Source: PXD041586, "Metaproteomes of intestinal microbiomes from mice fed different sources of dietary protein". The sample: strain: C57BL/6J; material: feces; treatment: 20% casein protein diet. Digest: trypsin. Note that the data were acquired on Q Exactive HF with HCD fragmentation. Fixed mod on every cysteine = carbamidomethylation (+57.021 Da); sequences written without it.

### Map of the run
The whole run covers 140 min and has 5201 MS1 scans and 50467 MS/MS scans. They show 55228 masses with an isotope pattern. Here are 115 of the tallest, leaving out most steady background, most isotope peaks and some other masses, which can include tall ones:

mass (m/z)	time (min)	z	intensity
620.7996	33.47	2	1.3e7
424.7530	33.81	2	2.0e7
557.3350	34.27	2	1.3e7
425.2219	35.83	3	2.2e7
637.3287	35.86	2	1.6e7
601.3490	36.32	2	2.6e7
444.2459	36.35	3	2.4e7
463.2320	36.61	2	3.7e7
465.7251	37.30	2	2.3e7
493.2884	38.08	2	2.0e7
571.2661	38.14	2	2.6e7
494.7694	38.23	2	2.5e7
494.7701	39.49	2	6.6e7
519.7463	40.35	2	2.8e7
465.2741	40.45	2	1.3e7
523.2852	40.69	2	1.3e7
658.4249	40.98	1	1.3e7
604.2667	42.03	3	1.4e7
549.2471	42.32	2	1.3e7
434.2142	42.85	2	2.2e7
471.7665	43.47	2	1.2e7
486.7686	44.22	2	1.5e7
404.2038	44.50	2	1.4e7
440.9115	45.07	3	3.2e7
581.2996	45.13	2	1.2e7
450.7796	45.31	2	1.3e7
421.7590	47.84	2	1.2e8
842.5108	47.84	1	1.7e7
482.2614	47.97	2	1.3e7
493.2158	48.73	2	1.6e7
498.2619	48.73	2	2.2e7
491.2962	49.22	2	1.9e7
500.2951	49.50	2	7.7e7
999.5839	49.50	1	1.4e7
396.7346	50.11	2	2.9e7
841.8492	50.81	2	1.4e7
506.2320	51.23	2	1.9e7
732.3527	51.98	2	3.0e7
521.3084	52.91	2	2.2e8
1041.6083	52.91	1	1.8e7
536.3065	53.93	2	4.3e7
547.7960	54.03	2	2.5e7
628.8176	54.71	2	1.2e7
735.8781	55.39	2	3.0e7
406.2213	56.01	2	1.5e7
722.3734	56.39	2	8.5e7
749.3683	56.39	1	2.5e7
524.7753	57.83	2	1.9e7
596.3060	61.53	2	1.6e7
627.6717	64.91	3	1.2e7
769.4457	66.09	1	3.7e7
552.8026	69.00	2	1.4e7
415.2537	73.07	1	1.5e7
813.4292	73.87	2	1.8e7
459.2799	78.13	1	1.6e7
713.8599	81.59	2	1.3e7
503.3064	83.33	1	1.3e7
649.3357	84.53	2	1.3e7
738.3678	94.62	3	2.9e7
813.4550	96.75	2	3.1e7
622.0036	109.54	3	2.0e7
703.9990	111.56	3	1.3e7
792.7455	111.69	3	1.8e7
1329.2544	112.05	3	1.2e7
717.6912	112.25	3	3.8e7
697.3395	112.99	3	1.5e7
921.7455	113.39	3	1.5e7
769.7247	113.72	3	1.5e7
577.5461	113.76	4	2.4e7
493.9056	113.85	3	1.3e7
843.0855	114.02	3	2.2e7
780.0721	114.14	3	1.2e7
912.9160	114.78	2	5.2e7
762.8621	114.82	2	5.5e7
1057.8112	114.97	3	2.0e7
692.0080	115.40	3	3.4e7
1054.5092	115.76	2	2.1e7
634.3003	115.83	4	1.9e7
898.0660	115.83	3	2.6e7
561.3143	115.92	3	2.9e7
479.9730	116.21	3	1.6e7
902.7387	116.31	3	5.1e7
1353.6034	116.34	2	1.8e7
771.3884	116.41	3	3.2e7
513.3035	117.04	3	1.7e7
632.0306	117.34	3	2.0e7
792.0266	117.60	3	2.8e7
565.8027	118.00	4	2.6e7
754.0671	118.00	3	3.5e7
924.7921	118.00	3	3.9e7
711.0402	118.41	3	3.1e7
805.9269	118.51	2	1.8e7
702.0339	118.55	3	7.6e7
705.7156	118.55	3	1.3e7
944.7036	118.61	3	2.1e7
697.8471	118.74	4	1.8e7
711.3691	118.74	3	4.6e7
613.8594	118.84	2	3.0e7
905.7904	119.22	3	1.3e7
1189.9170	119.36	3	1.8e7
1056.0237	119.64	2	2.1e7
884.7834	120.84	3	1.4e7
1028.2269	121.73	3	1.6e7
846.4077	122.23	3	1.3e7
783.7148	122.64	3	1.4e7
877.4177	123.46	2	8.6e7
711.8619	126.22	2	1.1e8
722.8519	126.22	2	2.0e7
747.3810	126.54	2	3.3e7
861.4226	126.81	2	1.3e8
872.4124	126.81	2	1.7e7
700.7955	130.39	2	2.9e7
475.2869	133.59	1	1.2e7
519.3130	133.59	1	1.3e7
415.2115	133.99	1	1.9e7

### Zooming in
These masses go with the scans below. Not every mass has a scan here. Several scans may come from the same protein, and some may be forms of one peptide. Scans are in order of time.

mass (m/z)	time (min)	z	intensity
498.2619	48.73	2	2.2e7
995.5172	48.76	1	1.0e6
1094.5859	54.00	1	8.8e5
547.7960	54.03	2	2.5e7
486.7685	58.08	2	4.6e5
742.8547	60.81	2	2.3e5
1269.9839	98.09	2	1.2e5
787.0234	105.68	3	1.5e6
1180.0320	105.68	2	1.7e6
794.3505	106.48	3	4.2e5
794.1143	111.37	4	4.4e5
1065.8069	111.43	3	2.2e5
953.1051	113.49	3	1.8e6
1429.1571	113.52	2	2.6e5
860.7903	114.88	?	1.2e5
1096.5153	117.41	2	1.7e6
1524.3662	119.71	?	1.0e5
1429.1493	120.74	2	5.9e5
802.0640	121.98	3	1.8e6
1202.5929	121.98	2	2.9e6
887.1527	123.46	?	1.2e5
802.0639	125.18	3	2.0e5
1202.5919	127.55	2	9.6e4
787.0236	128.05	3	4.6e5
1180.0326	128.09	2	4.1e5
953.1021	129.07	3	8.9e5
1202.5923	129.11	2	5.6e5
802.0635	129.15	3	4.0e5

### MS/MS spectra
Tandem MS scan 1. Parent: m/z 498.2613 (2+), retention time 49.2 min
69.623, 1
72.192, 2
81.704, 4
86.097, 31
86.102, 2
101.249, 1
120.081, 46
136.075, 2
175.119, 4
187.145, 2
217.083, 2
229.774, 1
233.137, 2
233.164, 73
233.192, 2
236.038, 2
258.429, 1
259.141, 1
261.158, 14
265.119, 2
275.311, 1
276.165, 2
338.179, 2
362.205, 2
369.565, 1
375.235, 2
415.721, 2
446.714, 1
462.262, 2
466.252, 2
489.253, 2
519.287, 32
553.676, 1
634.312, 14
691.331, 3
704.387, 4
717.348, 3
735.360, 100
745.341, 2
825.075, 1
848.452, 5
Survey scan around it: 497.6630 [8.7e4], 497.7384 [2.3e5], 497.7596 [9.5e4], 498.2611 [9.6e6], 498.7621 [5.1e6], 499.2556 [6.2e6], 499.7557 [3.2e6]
Matched peaks: immonium L/I at 86.097, immonium F at 120.081, y1 at 175.119, internal-TD at 217.083, a2 at 233.164, y2-17 at 259.141, b2 at 261.158, y2 at 276.165, b3 at 362.205, y3 at 375.235, y8-18^2 at 415.721, y4 at 462.262, precursor-18^2 at 489.253, y5 at 519.287, y6 at 634.312, y7-18 at 717.348, y7 at 735.360
Peptide call: FITDGSVTR
ID confidence: 99%
Also possible: -
Protein: Scavenger receptor cysteine-rich domain-containing protein DMBT1 (Dmbt1, Q60997, Mus musculus)

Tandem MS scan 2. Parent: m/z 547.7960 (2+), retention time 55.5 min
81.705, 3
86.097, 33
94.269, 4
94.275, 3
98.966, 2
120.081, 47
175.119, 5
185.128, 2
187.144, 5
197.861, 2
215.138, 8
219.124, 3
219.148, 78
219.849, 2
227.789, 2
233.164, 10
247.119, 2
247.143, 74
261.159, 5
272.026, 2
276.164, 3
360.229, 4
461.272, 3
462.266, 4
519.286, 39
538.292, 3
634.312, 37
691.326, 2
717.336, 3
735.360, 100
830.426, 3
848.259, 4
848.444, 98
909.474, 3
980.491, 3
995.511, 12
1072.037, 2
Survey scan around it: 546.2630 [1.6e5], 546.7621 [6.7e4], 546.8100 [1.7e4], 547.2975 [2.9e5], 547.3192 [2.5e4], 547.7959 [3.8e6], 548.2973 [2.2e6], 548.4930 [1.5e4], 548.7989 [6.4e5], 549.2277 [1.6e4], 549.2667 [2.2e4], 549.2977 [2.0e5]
Compared with scan 1, the neutral mass is about 99.07 Da heavier. Shared peaks include that scan's y1, y2, y4, y5, y6 and y7. Shifted by that mass: that scan's b2 to 360.229 (b3 here), b3 to 461.272 (b4 here).
Matched peaks: immonium L/I at 86.097, immonium F at 120.081, y1 at 175.119, internal-IT-28 at 187.144, internal-IT at 215.138, a2 at 219.148, internal-FI-28 at 233.164, b2 at 247.143, internal-FI at 261.159, y2 at 276.164, b3 at 360.229, b4 at 461.272, y4 at 462.266, y5 at 519.286, y6 at 634.312, y7 at 735.360, y8-18 at 830.426, y8 at 848.444, y9 at 995.511
Peptide call: VFITDGSVTR
ID confidence: 99%
Also possible: -
Protein: Scavenger receptor cysteine-rich domain-containing protein DMBT1 (Dmbt1, Q60997, Mus musculus)

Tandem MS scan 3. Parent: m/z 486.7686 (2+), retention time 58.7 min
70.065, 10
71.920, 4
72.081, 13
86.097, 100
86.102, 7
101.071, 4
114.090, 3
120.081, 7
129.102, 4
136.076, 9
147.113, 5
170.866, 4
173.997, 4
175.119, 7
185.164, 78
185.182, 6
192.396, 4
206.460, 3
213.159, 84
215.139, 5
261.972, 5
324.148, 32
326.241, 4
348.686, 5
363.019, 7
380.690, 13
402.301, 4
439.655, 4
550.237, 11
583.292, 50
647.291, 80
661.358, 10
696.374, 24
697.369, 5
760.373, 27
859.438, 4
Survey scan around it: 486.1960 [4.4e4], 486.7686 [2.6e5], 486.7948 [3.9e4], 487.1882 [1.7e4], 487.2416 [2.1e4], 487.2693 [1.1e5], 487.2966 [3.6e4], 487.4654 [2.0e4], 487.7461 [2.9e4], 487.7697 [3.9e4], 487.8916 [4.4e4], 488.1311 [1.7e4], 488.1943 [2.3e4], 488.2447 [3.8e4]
Matched peaks: immonium P at 70.065, immonium V at 72.081, immonium L/I at 86.097, y1 at 175.119, a2 at 185.164, b2 at 213.159, y5^2 at 324.148, b3 at 326.241, y6^2 at 380.690, y4 at 550.237, y5-64 at 583.292, y5 at 647.291, y6-64 at 696.374, y6 at 760.373, y7 at 859.438
Peptide call: IVLPNM[Oxidation]NR
ID confidence: 98%
Also possible: -
Protein: Scavenger receptor cysteine-rich domain-containing protein DMBT1 (Dmbt1, Q60997, Mus musculus)

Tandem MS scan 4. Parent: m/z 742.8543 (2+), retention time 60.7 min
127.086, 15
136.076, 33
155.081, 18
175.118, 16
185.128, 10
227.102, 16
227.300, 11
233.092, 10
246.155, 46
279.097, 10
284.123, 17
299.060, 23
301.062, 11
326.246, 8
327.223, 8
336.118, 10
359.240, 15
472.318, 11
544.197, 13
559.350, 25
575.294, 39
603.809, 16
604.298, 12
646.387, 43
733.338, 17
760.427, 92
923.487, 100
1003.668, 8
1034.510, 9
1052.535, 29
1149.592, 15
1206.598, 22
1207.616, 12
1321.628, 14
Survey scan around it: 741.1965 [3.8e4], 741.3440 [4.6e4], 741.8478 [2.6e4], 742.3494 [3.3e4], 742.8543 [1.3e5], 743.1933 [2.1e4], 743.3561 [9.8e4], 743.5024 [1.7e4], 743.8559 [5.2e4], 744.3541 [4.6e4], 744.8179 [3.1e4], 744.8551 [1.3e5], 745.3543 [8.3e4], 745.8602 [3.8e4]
Matched peaks: internal-GP-28 at 127.086, immonium Y at 136.076, internal-GP at 155.081, y1 at 175.118, internal-IA at 185.128, internal-PE at 227.102, y2 at 246.155, b2 at 279.097, internal-GPE at 284.123, b3 at 336.118, y3 at 359.240, y4 at 472.318, b5-18 at 544.197, y5 at 559.350, y10^2 at 575.294, y11^2 at 603.809, y6 at 646.387, y7 at 760.427, y8 at 923.487, y9-18 at 1034.510, y9 at 1052.535, y10 at 1149.592, y11 at 1206.598, y12 at 1321.628
Peptide call: YDGPEYNSSLIAR
ID confidence: 99%
Also possible: -
Protein: Scavenger receptor cysteine-rich domain-containing protein DMBT1 (Dmbt1, Q60997, Mus musculus)

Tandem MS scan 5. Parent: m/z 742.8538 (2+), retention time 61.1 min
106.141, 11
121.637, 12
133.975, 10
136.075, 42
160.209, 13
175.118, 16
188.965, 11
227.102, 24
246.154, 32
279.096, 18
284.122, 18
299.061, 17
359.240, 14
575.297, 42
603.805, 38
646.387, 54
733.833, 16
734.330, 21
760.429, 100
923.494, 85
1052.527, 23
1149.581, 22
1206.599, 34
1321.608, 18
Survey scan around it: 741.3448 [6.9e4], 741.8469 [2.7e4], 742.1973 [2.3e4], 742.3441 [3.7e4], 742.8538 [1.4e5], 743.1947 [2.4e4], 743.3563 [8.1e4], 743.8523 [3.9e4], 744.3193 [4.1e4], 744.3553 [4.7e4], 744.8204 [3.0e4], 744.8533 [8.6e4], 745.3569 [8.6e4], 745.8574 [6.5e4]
Same precursor as scan 4 and at about the same time. The peaks in common include scan 4's y6, y7, y8, y9, y10, y10^2, y11 and y11^2.
Matched peaks: immonium Y at 136.075, y1 at 175.118, internal-PE at 227.102, y2 at 246.154, b2 at 279.096, internal-GPE at 284.122, y3 at 359.240, y10^2 at 575.297, y11^2 at 603.805, y6 at 646.387, precursor-17^2 at 734.330, y7 at 760.429, y8 at 923.494, y9 at 1052.527, y10 at 1149.581, y11 at 1206.599
Peptide call: YDGPEYNSSLIAR
ID confidence: 99%
Also possible: -
Protein: Scavenger receptor cysteine-rich domain-containing protein DMBT1 (Dmbt1, Q60997, Mus musculus)

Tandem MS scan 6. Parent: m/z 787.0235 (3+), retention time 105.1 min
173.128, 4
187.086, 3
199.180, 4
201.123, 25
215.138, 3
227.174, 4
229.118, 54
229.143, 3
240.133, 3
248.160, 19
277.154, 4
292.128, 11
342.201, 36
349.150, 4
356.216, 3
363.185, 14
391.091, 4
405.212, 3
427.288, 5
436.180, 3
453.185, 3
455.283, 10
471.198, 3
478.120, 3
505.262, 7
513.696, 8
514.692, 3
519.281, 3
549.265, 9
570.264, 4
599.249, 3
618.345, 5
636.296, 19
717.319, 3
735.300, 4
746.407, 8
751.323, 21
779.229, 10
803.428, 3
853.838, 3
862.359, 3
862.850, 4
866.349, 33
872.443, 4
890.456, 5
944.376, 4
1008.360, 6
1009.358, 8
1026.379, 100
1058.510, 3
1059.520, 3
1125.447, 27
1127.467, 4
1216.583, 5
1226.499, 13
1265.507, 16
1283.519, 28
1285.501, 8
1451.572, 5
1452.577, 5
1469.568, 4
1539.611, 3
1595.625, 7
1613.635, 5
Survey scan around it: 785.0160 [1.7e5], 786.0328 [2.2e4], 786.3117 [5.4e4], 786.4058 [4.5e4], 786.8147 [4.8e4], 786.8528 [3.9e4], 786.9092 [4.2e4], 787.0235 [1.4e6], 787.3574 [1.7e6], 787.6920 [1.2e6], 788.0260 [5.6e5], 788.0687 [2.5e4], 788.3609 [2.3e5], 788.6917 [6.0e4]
Matched peaks: internal-IL-28 at 199.180, a2 at 201.123, internal-IL at 227.174, b2 at 229.118, y2 at 248.160, internal-LY at 277.154, internal-YQ at 292.128, b3 at 342.201, internal-YQG at 349.150, internal-EIL at 356.216, y3 at 363.185, internal-CDD at 391.091, internal-LYQ at 405.212, a4 at 427.288, internal-YQGS at 436.180, b4 at 455.283, internal-CDDS at 478.120, y8^2 at 513.696, internal-EILY at 519.281, y4 at 549.265, b5 at 618.345, y5 at 636.296, y12^2 at 735.300, b6 at 746.407, y6 at 751.323, b7 at 803.428, y15-18^2 at 862.359, y15-17^2 at 862.850, y7 at 866.349, b8-18 at 872.443, b8 at 890.456, y16-17^2 at 944.376, y8-18 at 1008.360, y8-17 at 1009.358, y8 at 1026.379, b9-17 at 1059.520, y9 at 1125.447, y10 at 1226.499, y11-18 at 1265.507, y11 at 1283.519, y12-18 at 1451.572, y12-17 at 1452.577, y13-17 at 1539.611, y14-18 at 1595.625, y14 at 1613.635
Peptide call: VEILYQGSWGTVCDDSWDTK
ID confidence: 99%
Also possible: -
Protein: Scavenger receptor cysteine-rich domain-containing protein DMBT1 (Dmbt1, Q60997, Mus musculus)

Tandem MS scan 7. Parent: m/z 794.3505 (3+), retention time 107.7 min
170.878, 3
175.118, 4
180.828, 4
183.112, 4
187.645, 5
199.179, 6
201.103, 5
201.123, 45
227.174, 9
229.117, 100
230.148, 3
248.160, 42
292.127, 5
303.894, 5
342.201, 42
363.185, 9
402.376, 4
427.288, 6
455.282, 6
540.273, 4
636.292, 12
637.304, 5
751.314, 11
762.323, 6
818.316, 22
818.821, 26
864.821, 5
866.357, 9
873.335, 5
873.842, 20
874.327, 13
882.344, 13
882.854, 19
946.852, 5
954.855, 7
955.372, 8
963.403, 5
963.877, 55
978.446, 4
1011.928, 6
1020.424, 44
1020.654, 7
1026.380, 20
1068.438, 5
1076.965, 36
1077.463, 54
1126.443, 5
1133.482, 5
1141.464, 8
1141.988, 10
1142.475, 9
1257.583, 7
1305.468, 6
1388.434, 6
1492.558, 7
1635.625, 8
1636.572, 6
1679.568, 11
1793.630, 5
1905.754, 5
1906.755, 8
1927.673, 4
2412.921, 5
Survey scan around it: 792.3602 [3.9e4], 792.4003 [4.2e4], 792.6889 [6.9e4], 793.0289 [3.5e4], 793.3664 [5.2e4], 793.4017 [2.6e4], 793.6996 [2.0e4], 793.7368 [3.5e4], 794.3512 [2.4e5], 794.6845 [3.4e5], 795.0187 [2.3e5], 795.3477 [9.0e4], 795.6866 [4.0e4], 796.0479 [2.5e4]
Matched peaks: none
Peptide call: no confident match

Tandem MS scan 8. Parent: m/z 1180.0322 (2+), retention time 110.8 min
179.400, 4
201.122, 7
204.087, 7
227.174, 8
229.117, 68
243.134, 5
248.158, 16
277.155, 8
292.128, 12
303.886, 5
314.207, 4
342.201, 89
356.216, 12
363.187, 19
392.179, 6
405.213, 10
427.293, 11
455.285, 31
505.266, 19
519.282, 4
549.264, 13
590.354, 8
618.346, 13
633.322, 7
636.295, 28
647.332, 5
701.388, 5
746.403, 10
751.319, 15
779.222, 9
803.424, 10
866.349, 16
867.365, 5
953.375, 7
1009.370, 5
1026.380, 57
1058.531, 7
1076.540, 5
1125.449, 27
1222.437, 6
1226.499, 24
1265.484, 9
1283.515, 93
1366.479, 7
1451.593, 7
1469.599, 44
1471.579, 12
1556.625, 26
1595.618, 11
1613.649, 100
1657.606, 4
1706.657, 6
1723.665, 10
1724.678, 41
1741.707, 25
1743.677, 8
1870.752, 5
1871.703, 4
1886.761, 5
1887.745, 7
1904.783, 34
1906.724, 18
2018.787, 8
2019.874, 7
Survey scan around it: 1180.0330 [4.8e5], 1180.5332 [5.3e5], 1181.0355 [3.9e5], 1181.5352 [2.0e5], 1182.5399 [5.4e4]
The same neutral mass as scan 6, in a different charge state, but 6 min later. Recurring here: scan 6's y5, y6, y7, y8, y9, y10, y11 and y14.
Matched peaks: a2 at 201.122, internal-IL at 227.174, b2 at 229.117, internal-EI at 243.134, y2 at 248.158, internal-LY at 277.155, internal-YQ at 292.128, a3 at 314.207, b3 at 342.201, internal-EIL at 356.216, y3 at 363.187, internal-LYQ at 405.213, a4 at 427.293, b4 at 455.285, internal-EILY at 519.282, y4 at 549.264, a5 at 590.354, b5 at 618.346, y5 at 636.295, b6 at 746.403, y6 at 751.319, b7 at 803.424, y7 at 866.349, y8 at 1026.380, b9-18 at 1058.531, b9 at 1076.540, y9 at 1125.449, y10 at 1226.499, y11 at 1283.515, y12-18 at 1451.593, y12 at 1469.599, y13 at 1556.625, y14 at 1613.649, y15-17 at 1724.678, y15 at 1741.707, y16-18 at 1886.761, y16-17 at 1887.745, y16 at 1904.783
Peptide call: VEILYQGSWGTVCDDSWDTK
ID confidence: 99%
Also possible: -
Protein: Scavenger receptor cysteine-rich domain-containing protein DMBT1 (Dmbt1, Q60997, Mus musculus)

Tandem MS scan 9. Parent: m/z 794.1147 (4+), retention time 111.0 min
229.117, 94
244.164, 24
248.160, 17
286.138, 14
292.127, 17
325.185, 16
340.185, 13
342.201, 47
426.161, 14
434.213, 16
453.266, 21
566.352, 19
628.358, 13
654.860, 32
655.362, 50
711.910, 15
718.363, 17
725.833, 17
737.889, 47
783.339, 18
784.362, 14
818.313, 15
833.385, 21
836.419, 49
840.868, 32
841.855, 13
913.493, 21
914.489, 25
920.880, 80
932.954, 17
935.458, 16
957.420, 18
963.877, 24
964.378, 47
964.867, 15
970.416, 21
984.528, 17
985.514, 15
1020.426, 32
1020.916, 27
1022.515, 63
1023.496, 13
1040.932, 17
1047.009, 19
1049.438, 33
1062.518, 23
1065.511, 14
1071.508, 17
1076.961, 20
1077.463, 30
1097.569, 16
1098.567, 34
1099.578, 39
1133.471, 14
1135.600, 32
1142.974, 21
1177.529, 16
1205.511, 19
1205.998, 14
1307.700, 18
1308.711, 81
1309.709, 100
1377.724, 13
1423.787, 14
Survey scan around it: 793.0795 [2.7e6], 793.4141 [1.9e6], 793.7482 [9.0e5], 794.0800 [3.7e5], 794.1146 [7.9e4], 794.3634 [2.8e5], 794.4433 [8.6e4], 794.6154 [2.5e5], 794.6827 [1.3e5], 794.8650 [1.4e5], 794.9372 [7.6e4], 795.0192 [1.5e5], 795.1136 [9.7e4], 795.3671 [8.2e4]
Against scan 8, this peptide measures about 814.38 Da heavier. Shared peaks include that scan's b2 and b3. Moved by the same mass: scan 8's y2 to 1062.518 (y9 here).
Matched peaks: b2 at 229.117, b3 at 342.201, y3 at 434.213, y6 at 718.363, y12^2 at 725.833, y13^2 at 783.339, y7 at 833.385, y14^2 at 840.868, y15^2 at 920.880, y16^2 at 970.416, y17^2 at 1020.916, y18-17^2 at 1040.932, y18^2 at 1049.438, y9 at 1062.518, y19-18^2 at 1133.471, y21-18^2 at 1205.511, y21-17^2 at 1205.998
Peptide call: VEILYQGSWGTVCDDSWDTKDANVVCR
ID confidence: 90%
Also possible: -
Protein: Scavenger receptor cysteine-rich domain-containing protein DMBT1 (Dmbt1, Q60997, Mus musculus)

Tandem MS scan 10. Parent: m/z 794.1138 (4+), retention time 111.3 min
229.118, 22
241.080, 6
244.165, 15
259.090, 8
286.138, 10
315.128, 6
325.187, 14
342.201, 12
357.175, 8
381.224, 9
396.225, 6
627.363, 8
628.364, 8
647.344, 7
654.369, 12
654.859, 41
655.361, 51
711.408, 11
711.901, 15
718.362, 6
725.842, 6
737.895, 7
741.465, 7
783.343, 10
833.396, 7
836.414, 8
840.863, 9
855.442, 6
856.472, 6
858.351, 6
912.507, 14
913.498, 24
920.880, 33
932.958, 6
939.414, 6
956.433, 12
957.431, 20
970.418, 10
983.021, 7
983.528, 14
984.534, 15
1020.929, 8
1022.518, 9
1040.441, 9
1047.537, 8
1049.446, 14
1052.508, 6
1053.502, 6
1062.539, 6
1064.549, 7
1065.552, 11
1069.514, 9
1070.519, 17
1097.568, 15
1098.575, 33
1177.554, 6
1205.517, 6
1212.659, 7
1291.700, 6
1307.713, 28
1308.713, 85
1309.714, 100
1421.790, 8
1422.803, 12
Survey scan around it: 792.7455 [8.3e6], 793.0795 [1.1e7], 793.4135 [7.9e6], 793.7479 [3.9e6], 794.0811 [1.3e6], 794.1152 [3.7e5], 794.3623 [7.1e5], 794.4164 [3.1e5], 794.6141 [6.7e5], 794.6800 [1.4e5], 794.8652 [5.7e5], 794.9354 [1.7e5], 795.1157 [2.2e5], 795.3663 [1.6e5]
Same precursor as scan 9 and at about the same time. The peaks in common include scan 9's y9, y12^2, y13^2, y14^2, y15^2, y16^2, y17^2 and y18^2.
Matched peaks: b2 at 229.118, b3 at 342.201, y6 at 718.362, y12^2 at 725.842, y13^2 at 783.343, y7 at 833.396, y14^2 at 840.863, y15^2 at 920.880, y16^2 at 970.418, y17^2 at 1020.929, y18-18^2 at 1040.441, y18^2 at 1049.446, y9 at 1062.539, y10 at 1177.554, y21-18^2 at 1205.517
Peptide call: VEILYQGSWGTVCDDSWDTKDANVVCR
ID confidence: 99%
Also possible: -
Protein: Scavenger receptor cysteine-rich domain-containing protein DMBT1 (Dmbt1, Q60997, Mus musculus)
Looks chimeric with: GVEEGQEQVIPINAGDLFVHPK, charge 3, m/z 792.75; its peaks: y2 at 244.165, b3 at 286.138, y3 at 381.224, y5 at 627.363, b9 at 956.433, y9 at 983.528, b10 at 1069.514, y10 at 1097.568

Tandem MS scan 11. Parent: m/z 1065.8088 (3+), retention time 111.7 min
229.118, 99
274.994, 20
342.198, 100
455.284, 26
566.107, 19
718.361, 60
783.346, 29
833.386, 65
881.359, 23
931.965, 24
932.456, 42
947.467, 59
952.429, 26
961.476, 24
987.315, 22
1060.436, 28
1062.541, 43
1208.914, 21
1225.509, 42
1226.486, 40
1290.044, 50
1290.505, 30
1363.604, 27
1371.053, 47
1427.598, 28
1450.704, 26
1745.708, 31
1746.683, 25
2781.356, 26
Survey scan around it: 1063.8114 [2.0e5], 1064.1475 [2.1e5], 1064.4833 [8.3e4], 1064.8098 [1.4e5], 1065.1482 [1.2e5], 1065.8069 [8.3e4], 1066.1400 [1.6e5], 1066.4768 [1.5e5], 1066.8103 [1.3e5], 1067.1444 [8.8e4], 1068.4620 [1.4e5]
Matched peaks: b2 at 229.118, b3 at 342.198, b4 at 455.284, y6 at 718.361, y13^2 at 783.346, y7 at 833.386, y8 at 961.476, y18^2 at 1060.436, y9 at 1062.541, y21^2 at 1225.509, y23^2 at 1371.053, y24^2 at 1427.598, b15 at 1745.708
Peptide call: VEILYQGSWGTVCDDSWDTKDANVVCR plus a sodium ion in place of a proton (+21.982 Da), site not determined
ID confidence: 40%
Also possible: something else (60%)
Protein: Scavenger receptor cysteine-rich domain-containing protein DMBT1 (Dmbt1, Q60997, Mus musculus), if the peptide is right

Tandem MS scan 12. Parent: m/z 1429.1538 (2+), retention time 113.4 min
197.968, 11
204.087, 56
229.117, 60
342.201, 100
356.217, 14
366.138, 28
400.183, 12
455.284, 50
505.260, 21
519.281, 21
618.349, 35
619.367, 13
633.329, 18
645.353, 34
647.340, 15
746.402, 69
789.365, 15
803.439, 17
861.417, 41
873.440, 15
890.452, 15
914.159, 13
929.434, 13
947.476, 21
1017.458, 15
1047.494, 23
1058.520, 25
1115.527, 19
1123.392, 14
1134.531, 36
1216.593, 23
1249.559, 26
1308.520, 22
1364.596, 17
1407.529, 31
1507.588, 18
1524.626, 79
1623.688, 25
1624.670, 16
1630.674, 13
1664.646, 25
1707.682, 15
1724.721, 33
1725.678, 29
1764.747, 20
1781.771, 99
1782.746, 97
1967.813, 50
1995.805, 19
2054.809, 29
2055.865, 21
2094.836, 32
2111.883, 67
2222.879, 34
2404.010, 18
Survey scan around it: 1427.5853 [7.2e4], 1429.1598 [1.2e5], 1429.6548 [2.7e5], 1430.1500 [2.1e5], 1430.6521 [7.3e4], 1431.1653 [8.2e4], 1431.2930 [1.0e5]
Compared with scan 10, this peptide measures about 316.13 Da lighter. The peaks in common include that scan's b2 and b3. Shifted by that mass: scan 10's y10 to 861.417 (y8 here).
Matched peaks: b2 at 229.117, b3 at 342.201, internal-EIL at 356.217, internal-DANV at 400.183, b4 at 455.284, internal-EILY at 519.281, b5 at 618.349, y6 at 645.353, b6 at 746.402, b7 at 803.439, y8 at 861.417, b8-17 at 873.440, b8 at 890.452, y9 at 1047.494, b9-18 at 1058.520, b10-18 at 1115.527, y10 at 1134.531, b11-18 at 1216.593, y11 at 1249.559, y12 at 1364.596, y13-17 at 1507.588, y13 at 1524.626, y14 at 1623.688, y15-17 at 1707.682, y15 at 1724.721, y16-17 at 1764.747, y16 at 1781.771, y17 at 1967.813, b18-17 at 2094.836, b18 at 2111.883, y20-17 at 2222.879
Peptide call: VEILYQGSWGTVCDDSWDTKDANVV
ID confidence: 99%
Also possible: -
Protein: Scavenger receptor cysteine-rich domain-containing protein DMBT1 (Dmbt1, Q60997, Mus musculus)

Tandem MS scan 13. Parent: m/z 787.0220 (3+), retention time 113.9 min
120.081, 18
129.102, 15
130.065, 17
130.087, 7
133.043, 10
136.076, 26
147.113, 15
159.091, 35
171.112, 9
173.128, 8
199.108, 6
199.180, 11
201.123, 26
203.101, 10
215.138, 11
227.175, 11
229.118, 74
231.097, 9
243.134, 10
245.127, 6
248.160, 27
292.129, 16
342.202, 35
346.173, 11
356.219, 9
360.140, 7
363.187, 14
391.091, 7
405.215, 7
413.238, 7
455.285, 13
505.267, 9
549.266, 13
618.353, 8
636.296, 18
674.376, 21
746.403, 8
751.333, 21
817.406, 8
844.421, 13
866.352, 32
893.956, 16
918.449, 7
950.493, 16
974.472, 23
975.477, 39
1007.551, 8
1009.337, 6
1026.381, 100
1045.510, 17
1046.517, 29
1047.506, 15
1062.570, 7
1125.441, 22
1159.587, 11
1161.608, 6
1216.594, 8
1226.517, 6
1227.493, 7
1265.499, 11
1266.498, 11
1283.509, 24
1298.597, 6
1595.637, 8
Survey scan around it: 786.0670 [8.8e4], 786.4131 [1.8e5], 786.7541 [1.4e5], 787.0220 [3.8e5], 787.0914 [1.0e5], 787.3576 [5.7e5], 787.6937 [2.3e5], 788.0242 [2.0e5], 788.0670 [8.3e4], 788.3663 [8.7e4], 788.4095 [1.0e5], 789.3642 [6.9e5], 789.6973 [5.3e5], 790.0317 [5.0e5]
The same precursor as scan 6, but 9 min later. Shared peaks include that scan's y3, y4, y5, y6, y7, y8, y9 and y11.
Matched peaks: y1-18 at 129.102, y1-17 at 130.087, immonium C(cam) at 133.043, immonium Y at 136.076, y1 at 147.113, immonium W at 159.091, internal-IL-28 at 199.180, a2 at 201.123, internal-EI-28 at 215.138, internal-IL at 227.175, b2 at 229.118, internal-EI at 243.134, y2 at 248.160, internal-YQ at 292.129, b3 at 342.202, internal-EIL at 356.219, y3 at 363.187, internal-CDD at 391.091, internal-LYQ at 405.215, b4 at 455.285, y4 at 549.266, b5 at 618.353, y5 at 636.296, b6 at 746.403, y6 at 751.333, y7 at 866.352, y8 at 1026.381, y9 at 1125.441, b11-18 at 1216.594, y11-18 at 1265.499, y11-17 at 1266.498, y11 at 1283.509, y14-18 at 1595.637
Peptide call: VEILYQGSWGTVCDDSWDTK
ID confidence: 99%
Also possible: -
Protein: Scavenger receptor cysteine-rich domain-containing protein DMBT1 (Dmbt1, Q60997, Mus musculus)

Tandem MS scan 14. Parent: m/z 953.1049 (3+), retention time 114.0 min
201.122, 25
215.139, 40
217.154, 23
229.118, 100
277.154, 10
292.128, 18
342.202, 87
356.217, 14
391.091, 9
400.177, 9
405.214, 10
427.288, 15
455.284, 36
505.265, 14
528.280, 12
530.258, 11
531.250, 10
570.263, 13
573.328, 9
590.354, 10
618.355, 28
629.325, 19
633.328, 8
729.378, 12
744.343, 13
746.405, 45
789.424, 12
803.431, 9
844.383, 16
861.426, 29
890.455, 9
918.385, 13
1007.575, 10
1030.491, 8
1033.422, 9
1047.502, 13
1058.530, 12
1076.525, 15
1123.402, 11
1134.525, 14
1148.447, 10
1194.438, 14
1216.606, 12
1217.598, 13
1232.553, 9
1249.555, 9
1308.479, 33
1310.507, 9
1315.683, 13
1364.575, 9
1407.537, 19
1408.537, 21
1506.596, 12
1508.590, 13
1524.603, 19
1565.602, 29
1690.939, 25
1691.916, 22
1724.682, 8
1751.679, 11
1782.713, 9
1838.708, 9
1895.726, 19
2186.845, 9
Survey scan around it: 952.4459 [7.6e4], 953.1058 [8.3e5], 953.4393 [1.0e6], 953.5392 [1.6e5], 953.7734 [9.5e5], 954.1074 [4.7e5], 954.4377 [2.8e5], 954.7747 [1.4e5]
The same neutral mass as scan 12, in a different charge state. The peaks in common include that scan's b7, b8, y8, y9, y10, y11, y12 and y13.
Matched peaks: a2 at 201.122, y2 at 217.154, b2 at 229.118, internal-LY at 277.154, internal-YQ at 292.128, b3 at 342.202, internal-EIL at 356.217, internal-CDD at 391.091, internal-LYQ at 405.214, a4 at 427.288, b4 at 455.284, internal-WDTK at 531.250, a5 at 590.354, b5 at 618.355, b6-17 at 729.378, b6 at 746.405, b7 at 803.431, y8 at 861.426, b8 at 890.455, y9-17 at 1030.491, y9 at 1047.502, b9-18 at 1058.530, b9 at 1076.525, y10 at 1134.525, b11-18 at 1216.606, b11-17 at 1217.598, y11-17 at 1232.553, y11 at 1249.555, b12-18 at 1315.683, y12 at 1364.575, y13-18 at 1506.596, y13 at 1524.603
Peptide call: VEILYQGSWGTVCDDSWDTKDANVV
ID confidence: 99%
Also possible: -
Protein: Scavenger receptor cysteine-rich domain-containing protein DMBT1 (Dmbt1, Q60997, Mus musculus)

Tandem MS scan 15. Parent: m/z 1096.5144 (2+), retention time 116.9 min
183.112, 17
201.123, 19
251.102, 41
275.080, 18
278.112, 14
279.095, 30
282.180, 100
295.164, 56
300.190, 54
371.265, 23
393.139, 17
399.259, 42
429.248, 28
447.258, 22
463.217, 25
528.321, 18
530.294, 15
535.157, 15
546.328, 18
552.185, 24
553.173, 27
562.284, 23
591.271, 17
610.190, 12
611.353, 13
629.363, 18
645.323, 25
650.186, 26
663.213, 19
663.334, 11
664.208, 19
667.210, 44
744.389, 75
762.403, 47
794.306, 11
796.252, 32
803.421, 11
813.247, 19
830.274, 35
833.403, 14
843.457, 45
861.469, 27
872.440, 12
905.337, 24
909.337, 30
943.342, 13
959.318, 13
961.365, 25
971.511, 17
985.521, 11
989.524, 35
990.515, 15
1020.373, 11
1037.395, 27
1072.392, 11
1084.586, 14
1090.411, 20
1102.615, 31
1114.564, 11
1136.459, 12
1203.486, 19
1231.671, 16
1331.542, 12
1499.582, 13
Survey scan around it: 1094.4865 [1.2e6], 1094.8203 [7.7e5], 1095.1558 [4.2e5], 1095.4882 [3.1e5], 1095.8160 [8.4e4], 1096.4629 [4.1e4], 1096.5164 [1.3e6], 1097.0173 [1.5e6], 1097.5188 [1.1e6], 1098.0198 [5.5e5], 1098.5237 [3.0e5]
Matched peaks: b2-18 at 183.112, b2 at 201.123, internal-YD-28 at 251.102, internal-CN at 275.080, internal-NY at 278.112, internal-YD at 279.095, b3-18 at 282.180, y2 at 295.164, b3 at 300.190, a4 at 371.265, internal-NYD at 393.139, b4 at 399.259, internal-TVVF at 447.258, internal-VFTD at 463.217, b5-18 at 528.321, b5 at 546.328, internal-CNYD at 553.173, b6-18 at 629.363, b7-18 at 744.389, b7 at 762.403, b8-18 at 843.457, b8 at 861.469, y8 at 961.365, b9-18 at 971.511, b9 at 989.524, y9-18 at 1072.392, b10-18 at 1084.586, y9 at 1090.411, b10 at 1102.615, y10 at 1203.486, b11 at 1231.671, y11 at 1331.542
Peptide call: VTVVFTDVQLEGGCNYDYI
ID confidence: 99%
Also possible: -
Protein: Scavenger receptor cysteine-rich domain-containing protein DMBT1 (Dmbt1, Q60997, Mus musculus)

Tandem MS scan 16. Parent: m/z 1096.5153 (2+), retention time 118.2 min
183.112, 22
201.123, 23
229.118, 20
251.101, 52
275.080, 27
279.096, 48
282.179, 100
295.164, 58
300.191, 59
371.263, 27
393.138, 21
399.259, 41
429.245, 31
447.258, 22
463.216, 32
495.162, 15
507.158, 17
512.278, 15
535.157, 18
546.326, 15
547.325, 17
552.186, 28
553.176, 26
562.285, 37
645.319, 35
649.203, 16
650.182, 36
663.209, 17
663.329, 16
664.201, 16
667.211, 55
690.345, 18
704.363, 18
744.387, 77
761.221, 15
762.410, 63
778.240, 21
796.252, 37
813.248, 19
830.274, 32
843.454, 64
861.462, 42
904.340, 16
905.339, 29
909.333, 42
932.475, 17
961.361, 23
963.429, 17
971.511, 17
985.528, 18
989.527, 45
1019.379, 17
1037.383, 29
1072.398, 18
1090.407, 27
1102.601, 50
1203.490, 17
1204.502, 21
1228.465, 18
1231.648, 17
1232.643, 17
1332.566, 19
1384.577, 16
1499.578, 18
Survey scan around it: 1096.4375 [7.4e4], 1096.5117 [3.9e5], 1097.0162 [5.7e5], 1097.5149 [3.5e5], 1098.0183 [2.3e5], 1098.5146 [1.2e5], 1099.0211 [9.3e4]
The same precursor as scan 15. Recurring here: scan 15's b8, b9, b10, b11, y2, y8, y9 and y10.
Matched peaks: b2-18 at 183.112, b2 at 201.123, internal-YD-28 at 251.101, internal-CN at 275.080, internal-YD at 279.096, b3-18 at 282.179, y2 at 295.164, b3 at 300.191, a4 at 371.263, internal-NYD at 393.138, b4 at 399.259, internal-TVVF at 447.258, internal-VFTD at 463.216, internal-GCNY at 495.162, b5 at 546.326, b7-18 at 744.387, b7 at 762.410, b8-18 at 843.454, b8 at 861.462, y7 at 904.340, y8 at 961.361, b9-18 at 971.511, b9 at 989.527, y9-18 at 1072.398, y9 at 1090.407, b10 at 1102.601, y10 at 1203.490, y10+i at 1204.502, b11 at 1231.648, b11+i at 1232.643
Peptide call: VTVVFTDVQLEGGCNYDYI
ID confidence: 99%
Also possible: -
Protein: Scavenger receptor cysteine-rich domain-containing protein DMBT1 (Dmbt1, Q60997, Mus musculus)

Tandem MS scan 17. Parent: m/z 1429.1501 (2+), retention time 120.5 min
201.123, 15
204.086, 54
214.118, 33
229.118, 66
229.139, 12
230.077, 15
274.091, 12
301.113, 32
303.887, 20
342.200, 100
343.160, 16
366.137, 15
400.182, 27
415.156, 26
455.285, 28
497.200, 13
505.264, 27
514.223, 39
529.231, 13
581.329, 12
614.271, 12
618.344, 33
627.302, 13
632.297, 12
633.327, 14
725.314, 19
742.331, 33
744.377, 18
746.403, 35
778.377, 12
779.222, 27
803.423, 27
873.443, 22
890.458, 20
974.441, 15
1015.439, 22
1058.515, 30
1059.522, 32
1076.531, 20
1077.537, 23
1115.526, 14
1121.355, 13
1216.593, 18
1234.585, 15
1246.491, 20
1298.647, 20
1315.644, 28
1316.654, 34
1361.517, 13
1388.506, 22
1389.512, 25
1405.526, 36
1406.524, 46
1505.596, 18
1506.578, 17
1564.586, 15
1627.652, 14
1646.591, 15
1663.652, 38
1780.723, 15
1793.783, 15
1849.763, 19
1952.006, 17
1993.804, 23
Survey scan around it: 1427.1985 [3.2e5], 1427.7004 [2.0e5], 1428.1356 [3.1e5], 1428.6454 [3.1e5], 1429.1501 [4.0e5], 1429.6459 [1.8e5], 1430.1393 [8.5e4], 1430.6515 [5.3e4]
Same neutral mass as scan 14, at another charge, but 7 min later. The peaks in common include that scan's b2, b3, b4, b5, b6, b7, b8 and b9.
Matched peaks: a2 at 201.123, b2 at 229.118, internal-DAN at 301.113, b3 at 342.200, internal-DANV at 400.182, b4 at 455.285, b5 at 618.344, b6 at 746.403, b7 at 803.423, b8 at 890.458, b9-18 at 1058.515, b9-17 at 1059.522, b9 at 1076.531, b9+i at 1077.537, b11-18 at 1216.593, b11 at 1234.585, b12-18 at 1315.644, b12-17 at 1316.654
Peptide call: VEILYQGSWGTVCDDSWDTKDANVV
ID confidence: 85%
Also possible: something else (15%)
Protein: Scavenger receptor cysteine-rich domain-containing protein DMBT1 (Dmbt1, Q60997, Mus musculus)

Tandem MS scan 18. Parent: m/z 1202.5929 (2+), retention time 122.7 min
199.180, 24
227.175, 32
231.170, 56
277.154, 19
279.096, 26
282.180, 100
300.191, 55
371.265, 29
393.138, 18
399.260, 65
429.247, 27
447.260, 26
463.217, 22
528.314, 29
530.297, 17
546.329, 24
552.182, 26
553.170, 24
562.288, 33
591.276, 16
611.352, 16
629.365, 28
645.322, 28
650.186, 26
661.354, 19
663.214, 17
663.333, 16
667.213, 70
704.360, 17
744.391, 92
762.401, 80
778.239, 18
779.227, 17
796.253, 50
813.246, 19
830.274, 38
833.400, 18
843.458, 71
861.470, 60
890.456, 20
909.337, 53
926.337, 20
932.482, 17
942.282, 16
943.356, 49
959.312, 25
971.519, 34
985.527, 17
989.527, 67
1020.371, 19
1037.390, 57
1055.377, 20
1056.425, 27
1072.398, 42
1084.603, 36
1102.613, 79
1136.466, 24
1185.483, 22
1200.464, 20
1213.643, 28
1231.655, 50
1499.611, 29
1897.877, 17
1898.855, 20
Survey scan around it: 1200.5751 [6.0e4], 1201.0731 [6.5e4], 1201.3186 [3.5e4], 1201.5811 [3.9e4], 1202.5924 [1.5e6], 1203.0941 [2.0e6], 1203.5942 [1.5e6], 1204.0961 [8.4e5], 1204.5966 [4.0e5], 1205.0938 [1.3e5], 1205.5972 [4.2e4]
Relative to scan 16, this peptide measures about 212.16 Da heavier. The peaks in common include that scan's b3, b4, b5, b7, b8, b9, b10 and b11.
Matched peaks: internal-IL-28 at 199.180, internal-IL at 227.175, y2 at 231.170, internal-YI at 277.154, internal-YD at 279.096, b3-18 at 282.180, b3 at 300.191, a4 at 371.265, internal-NYD at 393.138, b4 at 399.260, internal-TVVF at 447.260, internal-VFTD at 463.217, b5-18 at 528.314, b5 at 546.329, internal-CNYD at 553.170, b6-18 at 629.365, b7-18 at 744.391, b7 at 762.401, b8-18 at 843.458, b8 at 861.470, b9-18 at 971.519, b9 at 989.527, b10-18 at 1084.603, b10 at 1102.613, b11-18 at 1213.643, b11 at 1231.655, b17 at 1897.877
Peptide call: VTVVFTDVQLEGGCNYDYILV
ID confidence: 99%
Also possible: -
Protein: Scavenger receptor cysteine-rich domain-containing protein DMBT1 (Dmbt1, Q60997, Mus musculus)

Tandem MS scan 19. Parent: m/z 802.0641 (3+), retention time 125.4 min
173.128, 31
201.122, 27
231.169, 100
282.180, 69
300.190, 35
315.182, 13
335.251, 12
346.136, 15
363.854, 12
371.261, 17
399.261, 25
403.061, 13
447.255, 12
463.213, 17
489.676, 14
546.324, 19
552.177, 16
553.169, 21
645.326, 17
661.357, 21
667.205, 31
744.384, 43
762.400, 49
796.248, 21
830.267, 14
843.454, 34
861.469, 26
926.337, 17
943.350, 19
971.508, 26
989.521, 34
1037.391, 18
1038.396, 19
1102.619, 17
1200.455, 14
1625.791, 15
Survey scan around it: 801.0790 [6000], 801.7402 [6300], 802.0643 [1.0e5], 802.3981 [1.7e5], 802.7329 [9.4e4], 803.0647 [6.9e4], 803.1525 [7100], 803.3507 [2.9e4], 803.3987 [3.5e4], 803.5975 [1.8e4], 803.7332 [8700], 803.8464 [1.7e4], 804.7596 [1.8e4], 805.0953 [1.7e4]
The same neutral mass as scan 18, in a different charge state, but 3 min later. The peaks in common include scan 18's b3, b4, b5, b7, b8, b9, b10 and y2.
Matched peaks: a2 at 173.128, b2 at 201.122, y2 at 231.169, b3-18 at 282.180, b3 at 300.190, a4 at 371.261, b4 at 399.261, internal-TVVF at 447.255, internal-VFTD at 463.213, b5 at 546.324, internal-CNYD at 553.169, b7-18 at 744.384, b7 at 762.400, b8-18 at 843.454, b8 at 861.469, b9-18 at 971.508, b9 at 989.521, b10 at 1102.619
Peptide call: VTVVFTDVQLEGGCNYDYILV
ID confidence: 90%
Also possible: -
Protein: Scavenger receptor cysteine-rich domain-containing protein DMBT1 (Dmbt1, Q60997, Mus musculus)

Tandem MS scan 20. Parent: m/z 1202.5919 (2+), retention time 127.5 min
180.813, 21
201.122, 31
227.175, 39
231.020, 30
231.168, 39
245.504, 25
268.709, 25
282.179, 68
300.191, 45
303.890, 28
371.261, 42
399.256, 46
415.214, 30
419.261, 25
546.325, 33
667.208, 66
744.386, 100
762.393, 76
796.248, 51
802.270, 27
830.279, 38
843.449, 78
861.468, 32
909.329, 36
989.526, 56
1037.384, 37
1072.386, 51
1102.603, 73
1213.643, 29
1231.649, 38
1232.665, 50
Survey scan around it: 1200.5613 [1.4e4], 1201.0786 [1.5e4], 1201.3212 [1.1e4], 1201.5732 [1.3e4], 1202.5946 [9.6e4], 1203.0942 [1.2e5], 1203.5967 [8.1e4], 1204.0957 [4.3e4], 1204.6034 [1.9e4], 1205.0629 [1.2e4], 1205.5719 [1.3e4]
Same neutral mass as scan 19, in a different charge state, but 2 min later. The peaks in common include scan 19's b3, b4, b5, b7, b8, b9, b10 and y2.
Matched peaks: b2 at 201.122, internal-IL at 227.175, y2 at 231.168, b3-18 at 282.179, b3 at 300.191, a4 at 371.261, b4 at 399.256, b5 at 546.325, b7-18 at 744.386, b7 at 762.393, b8-18 at 843.449, b8 at 861.468, b9 at 989.526, b10 at 1102.603, b11-18 at 1213.643, b11 at 1231.649
Peptide call: VTVVFTDVQLEGGCNYDYILV
ID confidence: 99%
Also possible: -
Protein: Scavenger receptor cysteine-rich domain-containing protein DMBT1 (Dmbt1, Q60997, Mus musculus)

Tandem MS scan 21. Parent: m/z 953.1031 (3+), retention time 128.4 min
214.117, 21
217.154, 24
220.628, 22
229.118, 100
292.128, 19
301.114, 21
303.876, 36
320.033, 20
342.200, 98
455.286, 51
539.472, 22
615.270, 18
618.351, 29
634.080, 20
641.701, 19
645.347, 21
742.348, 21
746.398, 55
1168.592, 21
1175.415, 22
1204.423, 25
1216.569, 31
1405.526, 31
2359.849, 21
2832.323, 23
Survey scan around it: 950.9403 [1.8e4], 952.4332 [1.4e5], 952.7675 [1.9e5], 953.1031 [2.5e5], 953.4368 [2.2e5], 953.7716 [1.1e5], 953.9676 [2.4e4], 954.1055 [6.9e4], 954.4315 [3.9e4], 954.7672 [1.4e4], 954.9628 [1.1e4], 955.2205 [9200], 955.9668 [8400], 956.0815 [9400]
The same neutral mass as scan 17, in a different charge state, but 8 min later. Recurring here: that scan's b2, b3, b4, b5 and b6.
Matched peaks: internal-NV at 214.117, y2 at 217.154, b2 at 229.118, internal-YQ at 292.128, internal-DAN at 301.114, b3 at 342.200, b4 at 455.286, b5 at 618.351, y6 at 645.347, b6 at 746.398
Peptide call: VEILYQGSWGTVCDDSWDTKDANVV
ID confidence: 90%
Also possible: -
Protein: Scavenger receptor cysteine-rich domain-containing protein DMBT1 (Dmbt1, Q60997, Mus musculus)

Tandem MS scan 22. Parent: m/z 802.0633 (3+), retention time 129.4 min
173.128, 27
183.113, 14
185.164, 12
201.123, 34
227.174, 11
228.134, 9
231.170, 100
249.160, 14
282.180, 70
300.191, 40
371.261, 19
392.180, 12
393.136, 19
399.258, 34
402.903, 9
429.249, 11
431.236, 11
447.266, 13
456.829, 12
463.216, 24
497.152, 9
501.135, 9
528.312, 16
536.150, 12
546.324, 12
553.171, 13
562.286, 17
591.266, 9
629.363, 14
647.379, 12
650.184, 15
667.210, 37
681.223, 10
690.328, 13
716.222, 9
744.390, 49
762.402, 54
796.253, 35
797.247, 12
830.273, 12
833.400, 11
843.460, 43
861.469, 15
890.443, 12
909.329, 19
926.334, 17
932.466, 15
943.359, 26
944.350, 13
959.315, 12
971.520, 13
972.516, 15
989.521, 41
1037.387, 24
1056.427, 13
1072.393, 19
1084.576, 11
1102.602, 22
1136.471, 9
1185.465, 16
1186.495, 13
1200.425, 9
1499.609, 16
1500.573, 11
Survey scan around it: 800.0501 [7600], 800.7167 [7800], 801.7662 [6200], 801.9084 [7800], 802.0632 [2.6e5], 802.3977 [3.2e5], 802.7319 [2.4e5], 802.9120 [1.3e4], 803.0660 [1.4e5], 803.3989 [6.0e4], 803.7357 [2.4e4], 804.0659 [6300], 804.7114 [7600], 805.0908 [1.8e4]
Same neutral mass as scan 20, at another charge, but 2 min later. Shared peaks include that scan's b3, b4, b5, b7, b8, b9, b10 and y2.
Matched peaks: a2 at 173.128, b2-18 at 183.113, b2 at 201.123, internal-IL at 227.174, internal-VQ at 228.134, y2 at 231.170, b3-18 at 282.180, b3 at 300.191, a4 at 371.261, internal-DYI at 392.180, b4 at 399.258, internal-VFTD at 463.216, b5-18 at 528.312, b5 at 546.324, internal-CNYD at 553.171, b6-18 at 629.363, b6 at 647.379, b7-18 at 744.390, b7 at 762.402, b8-18 at 843.460, b8 at 861.469, b9-18 at 971.520, b9-18+i at 972.516, b9 at 989.521, b10 at 1102.602
Peptide call: VTVVFTDVQLEGGCNYDYILV
ID confidence: 99%
Also possible: -
Protein: Scavenger receptor cysteine-rich domain-containing protein DMBT1 (Dmbt1, Q60997, Mus musculus)

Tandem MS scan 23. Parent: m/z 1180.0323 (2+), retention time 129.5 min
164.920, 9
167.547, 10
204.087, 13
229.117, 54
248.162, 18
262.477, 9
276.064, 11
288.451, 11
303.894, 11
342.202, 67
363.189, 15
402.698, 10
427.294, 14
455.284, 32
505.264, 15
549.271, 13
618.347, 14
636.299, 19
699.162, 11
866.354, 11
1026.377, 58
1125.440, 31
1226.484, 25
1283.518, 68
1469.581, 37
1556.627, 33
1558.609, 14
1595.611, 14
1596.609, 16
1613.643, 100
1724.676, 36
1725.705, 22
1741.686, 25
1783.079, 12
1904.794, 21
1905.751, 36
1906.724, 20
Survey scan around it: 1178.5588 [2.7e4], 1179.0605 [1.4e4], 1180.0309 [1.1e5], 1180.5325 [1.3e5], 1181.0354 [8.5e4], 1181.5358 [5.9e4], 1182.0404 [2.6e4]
Same precursor as scan 8, but 19 min later. Shared peaks include that scan's y9, y10, y11, y12, y13, y14, y15 and y16.
Matched peaks: b2 at 229.117, y2 at 248.162, internal-CD at 276.064, b3 at 342.202, y3 at 363.189, b4 at 455.284, y4 at 549.271, b5 at 618.347, y5 at 636.299, y7 at 866.354, y8 at 1026.377, y9 at 1125.440, y10 at 1226.484, y11 at 1283.518, y12 at 1469.581, y13 at 1556.627, y14-17 at 1596.609, y14 at 1613.643, y15-17 at 1724.676, y15 at 1741.686, y16 at 1904.794
Peptide call: VEILYQGSWGTVCDDSWDTK
ID confidence: 99%
Also possible: -
Protein: Scavenger receptor cysteine-rich domain-containing protein DMBT1 (Dmbt1, Q60997, Mus musculus)

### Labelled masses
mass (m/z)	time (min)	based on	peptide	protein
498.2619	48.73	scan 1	FITDGSVTR	Dmbt1
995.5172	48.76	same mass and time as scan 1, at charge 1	FITDGSVTR	Dmbt1
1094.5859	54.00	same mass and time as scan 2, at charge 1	VFITDGSVTR	Dmbt1
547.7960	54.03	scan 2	VFITDGSVTR	Dmbt1
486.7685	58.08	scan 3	IVLPNM[Oxidation]NR	Dmbt1
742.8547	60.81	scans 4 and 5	YDGPEYNSSLIAR	Dmbt1
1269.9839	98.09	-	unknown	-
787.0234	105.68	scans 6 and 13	VEILYQGSWGTVCDDSWDTK	Dmbt1
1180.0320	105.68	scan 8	VEILYQGSWGTVCDDSWDTK	Dmbt1
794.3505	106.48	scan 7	unknown	-
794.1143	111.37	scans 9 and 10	VEILYQGSWGTVCDDSWDTKDANVVCR	Dmbt1
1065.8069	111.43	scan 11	VEILYQGSWGTVCDDSWDTKDANVVCR with a sodium ion in place of a proton (+21.982 Da); the site is not settled (only a guess)	Dmbt1, if the peptide is right
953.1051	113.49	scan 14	VEILYQGSWGTVCDDSWDTKDANVV	Dmbt1
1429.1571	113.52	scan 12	VEILYQGSWGTVCDDSWDTKDANVV	Dmbt1
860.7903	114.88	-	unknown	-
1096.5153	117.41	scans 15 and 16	VTVVFTDVQLEGGCNYDYI	Dmbt1
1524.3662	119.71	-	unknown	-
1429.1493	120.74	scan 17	VEILYQGSWGTVCDDSWDTKDANVV	Dmbt1
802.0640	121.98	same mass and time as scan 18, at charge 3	VTVVFTDVQLEGGCNYDYILV	Dmbt1
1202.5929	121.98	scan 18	VTVVFTDVQLEGGCNYDYILV	Dmbt1
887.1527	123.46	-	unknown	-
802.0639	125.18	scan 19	VTVVFTDVQLEGGCNYDYILV	Dmbt1
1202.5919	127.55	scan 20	VTVVFTDVQLEGGCNYDYILV	Dmbt1
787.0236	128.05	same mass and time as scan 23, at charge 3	VEILYQGSWGTVCDDSWDTK	Dmbt1
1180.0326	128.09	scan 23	VEILYQGSWGTVCDDSWDTK	Dmbt1
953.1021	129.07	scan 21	VEILYQGSWGTVCDDSWDTKDANVV	Dmbt1
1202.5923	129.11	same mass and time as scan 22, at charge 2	VTVVFTDVQLEGGCNYDYILV	Dmbt1
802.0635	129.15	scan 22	VTVVFTDVQLEGGCNYDYILV	Dmbt1

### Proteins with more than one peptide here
- Scans 1, 2, 3, 4, 5, 6, 8, 9, 10, 12, 13, 14, 15, 16, 17, 18, 19, 20, 21, 22 and 23: 9 peptides of Scavenger receptor cysteine-rich domain-containing protein DMBT1 (Dmbt1, Q60997, Mus musculus). These scans cover residues 893-919, 1053-1094 and 1113-1122 of its 2085 residues. Scan 11 may belong here too.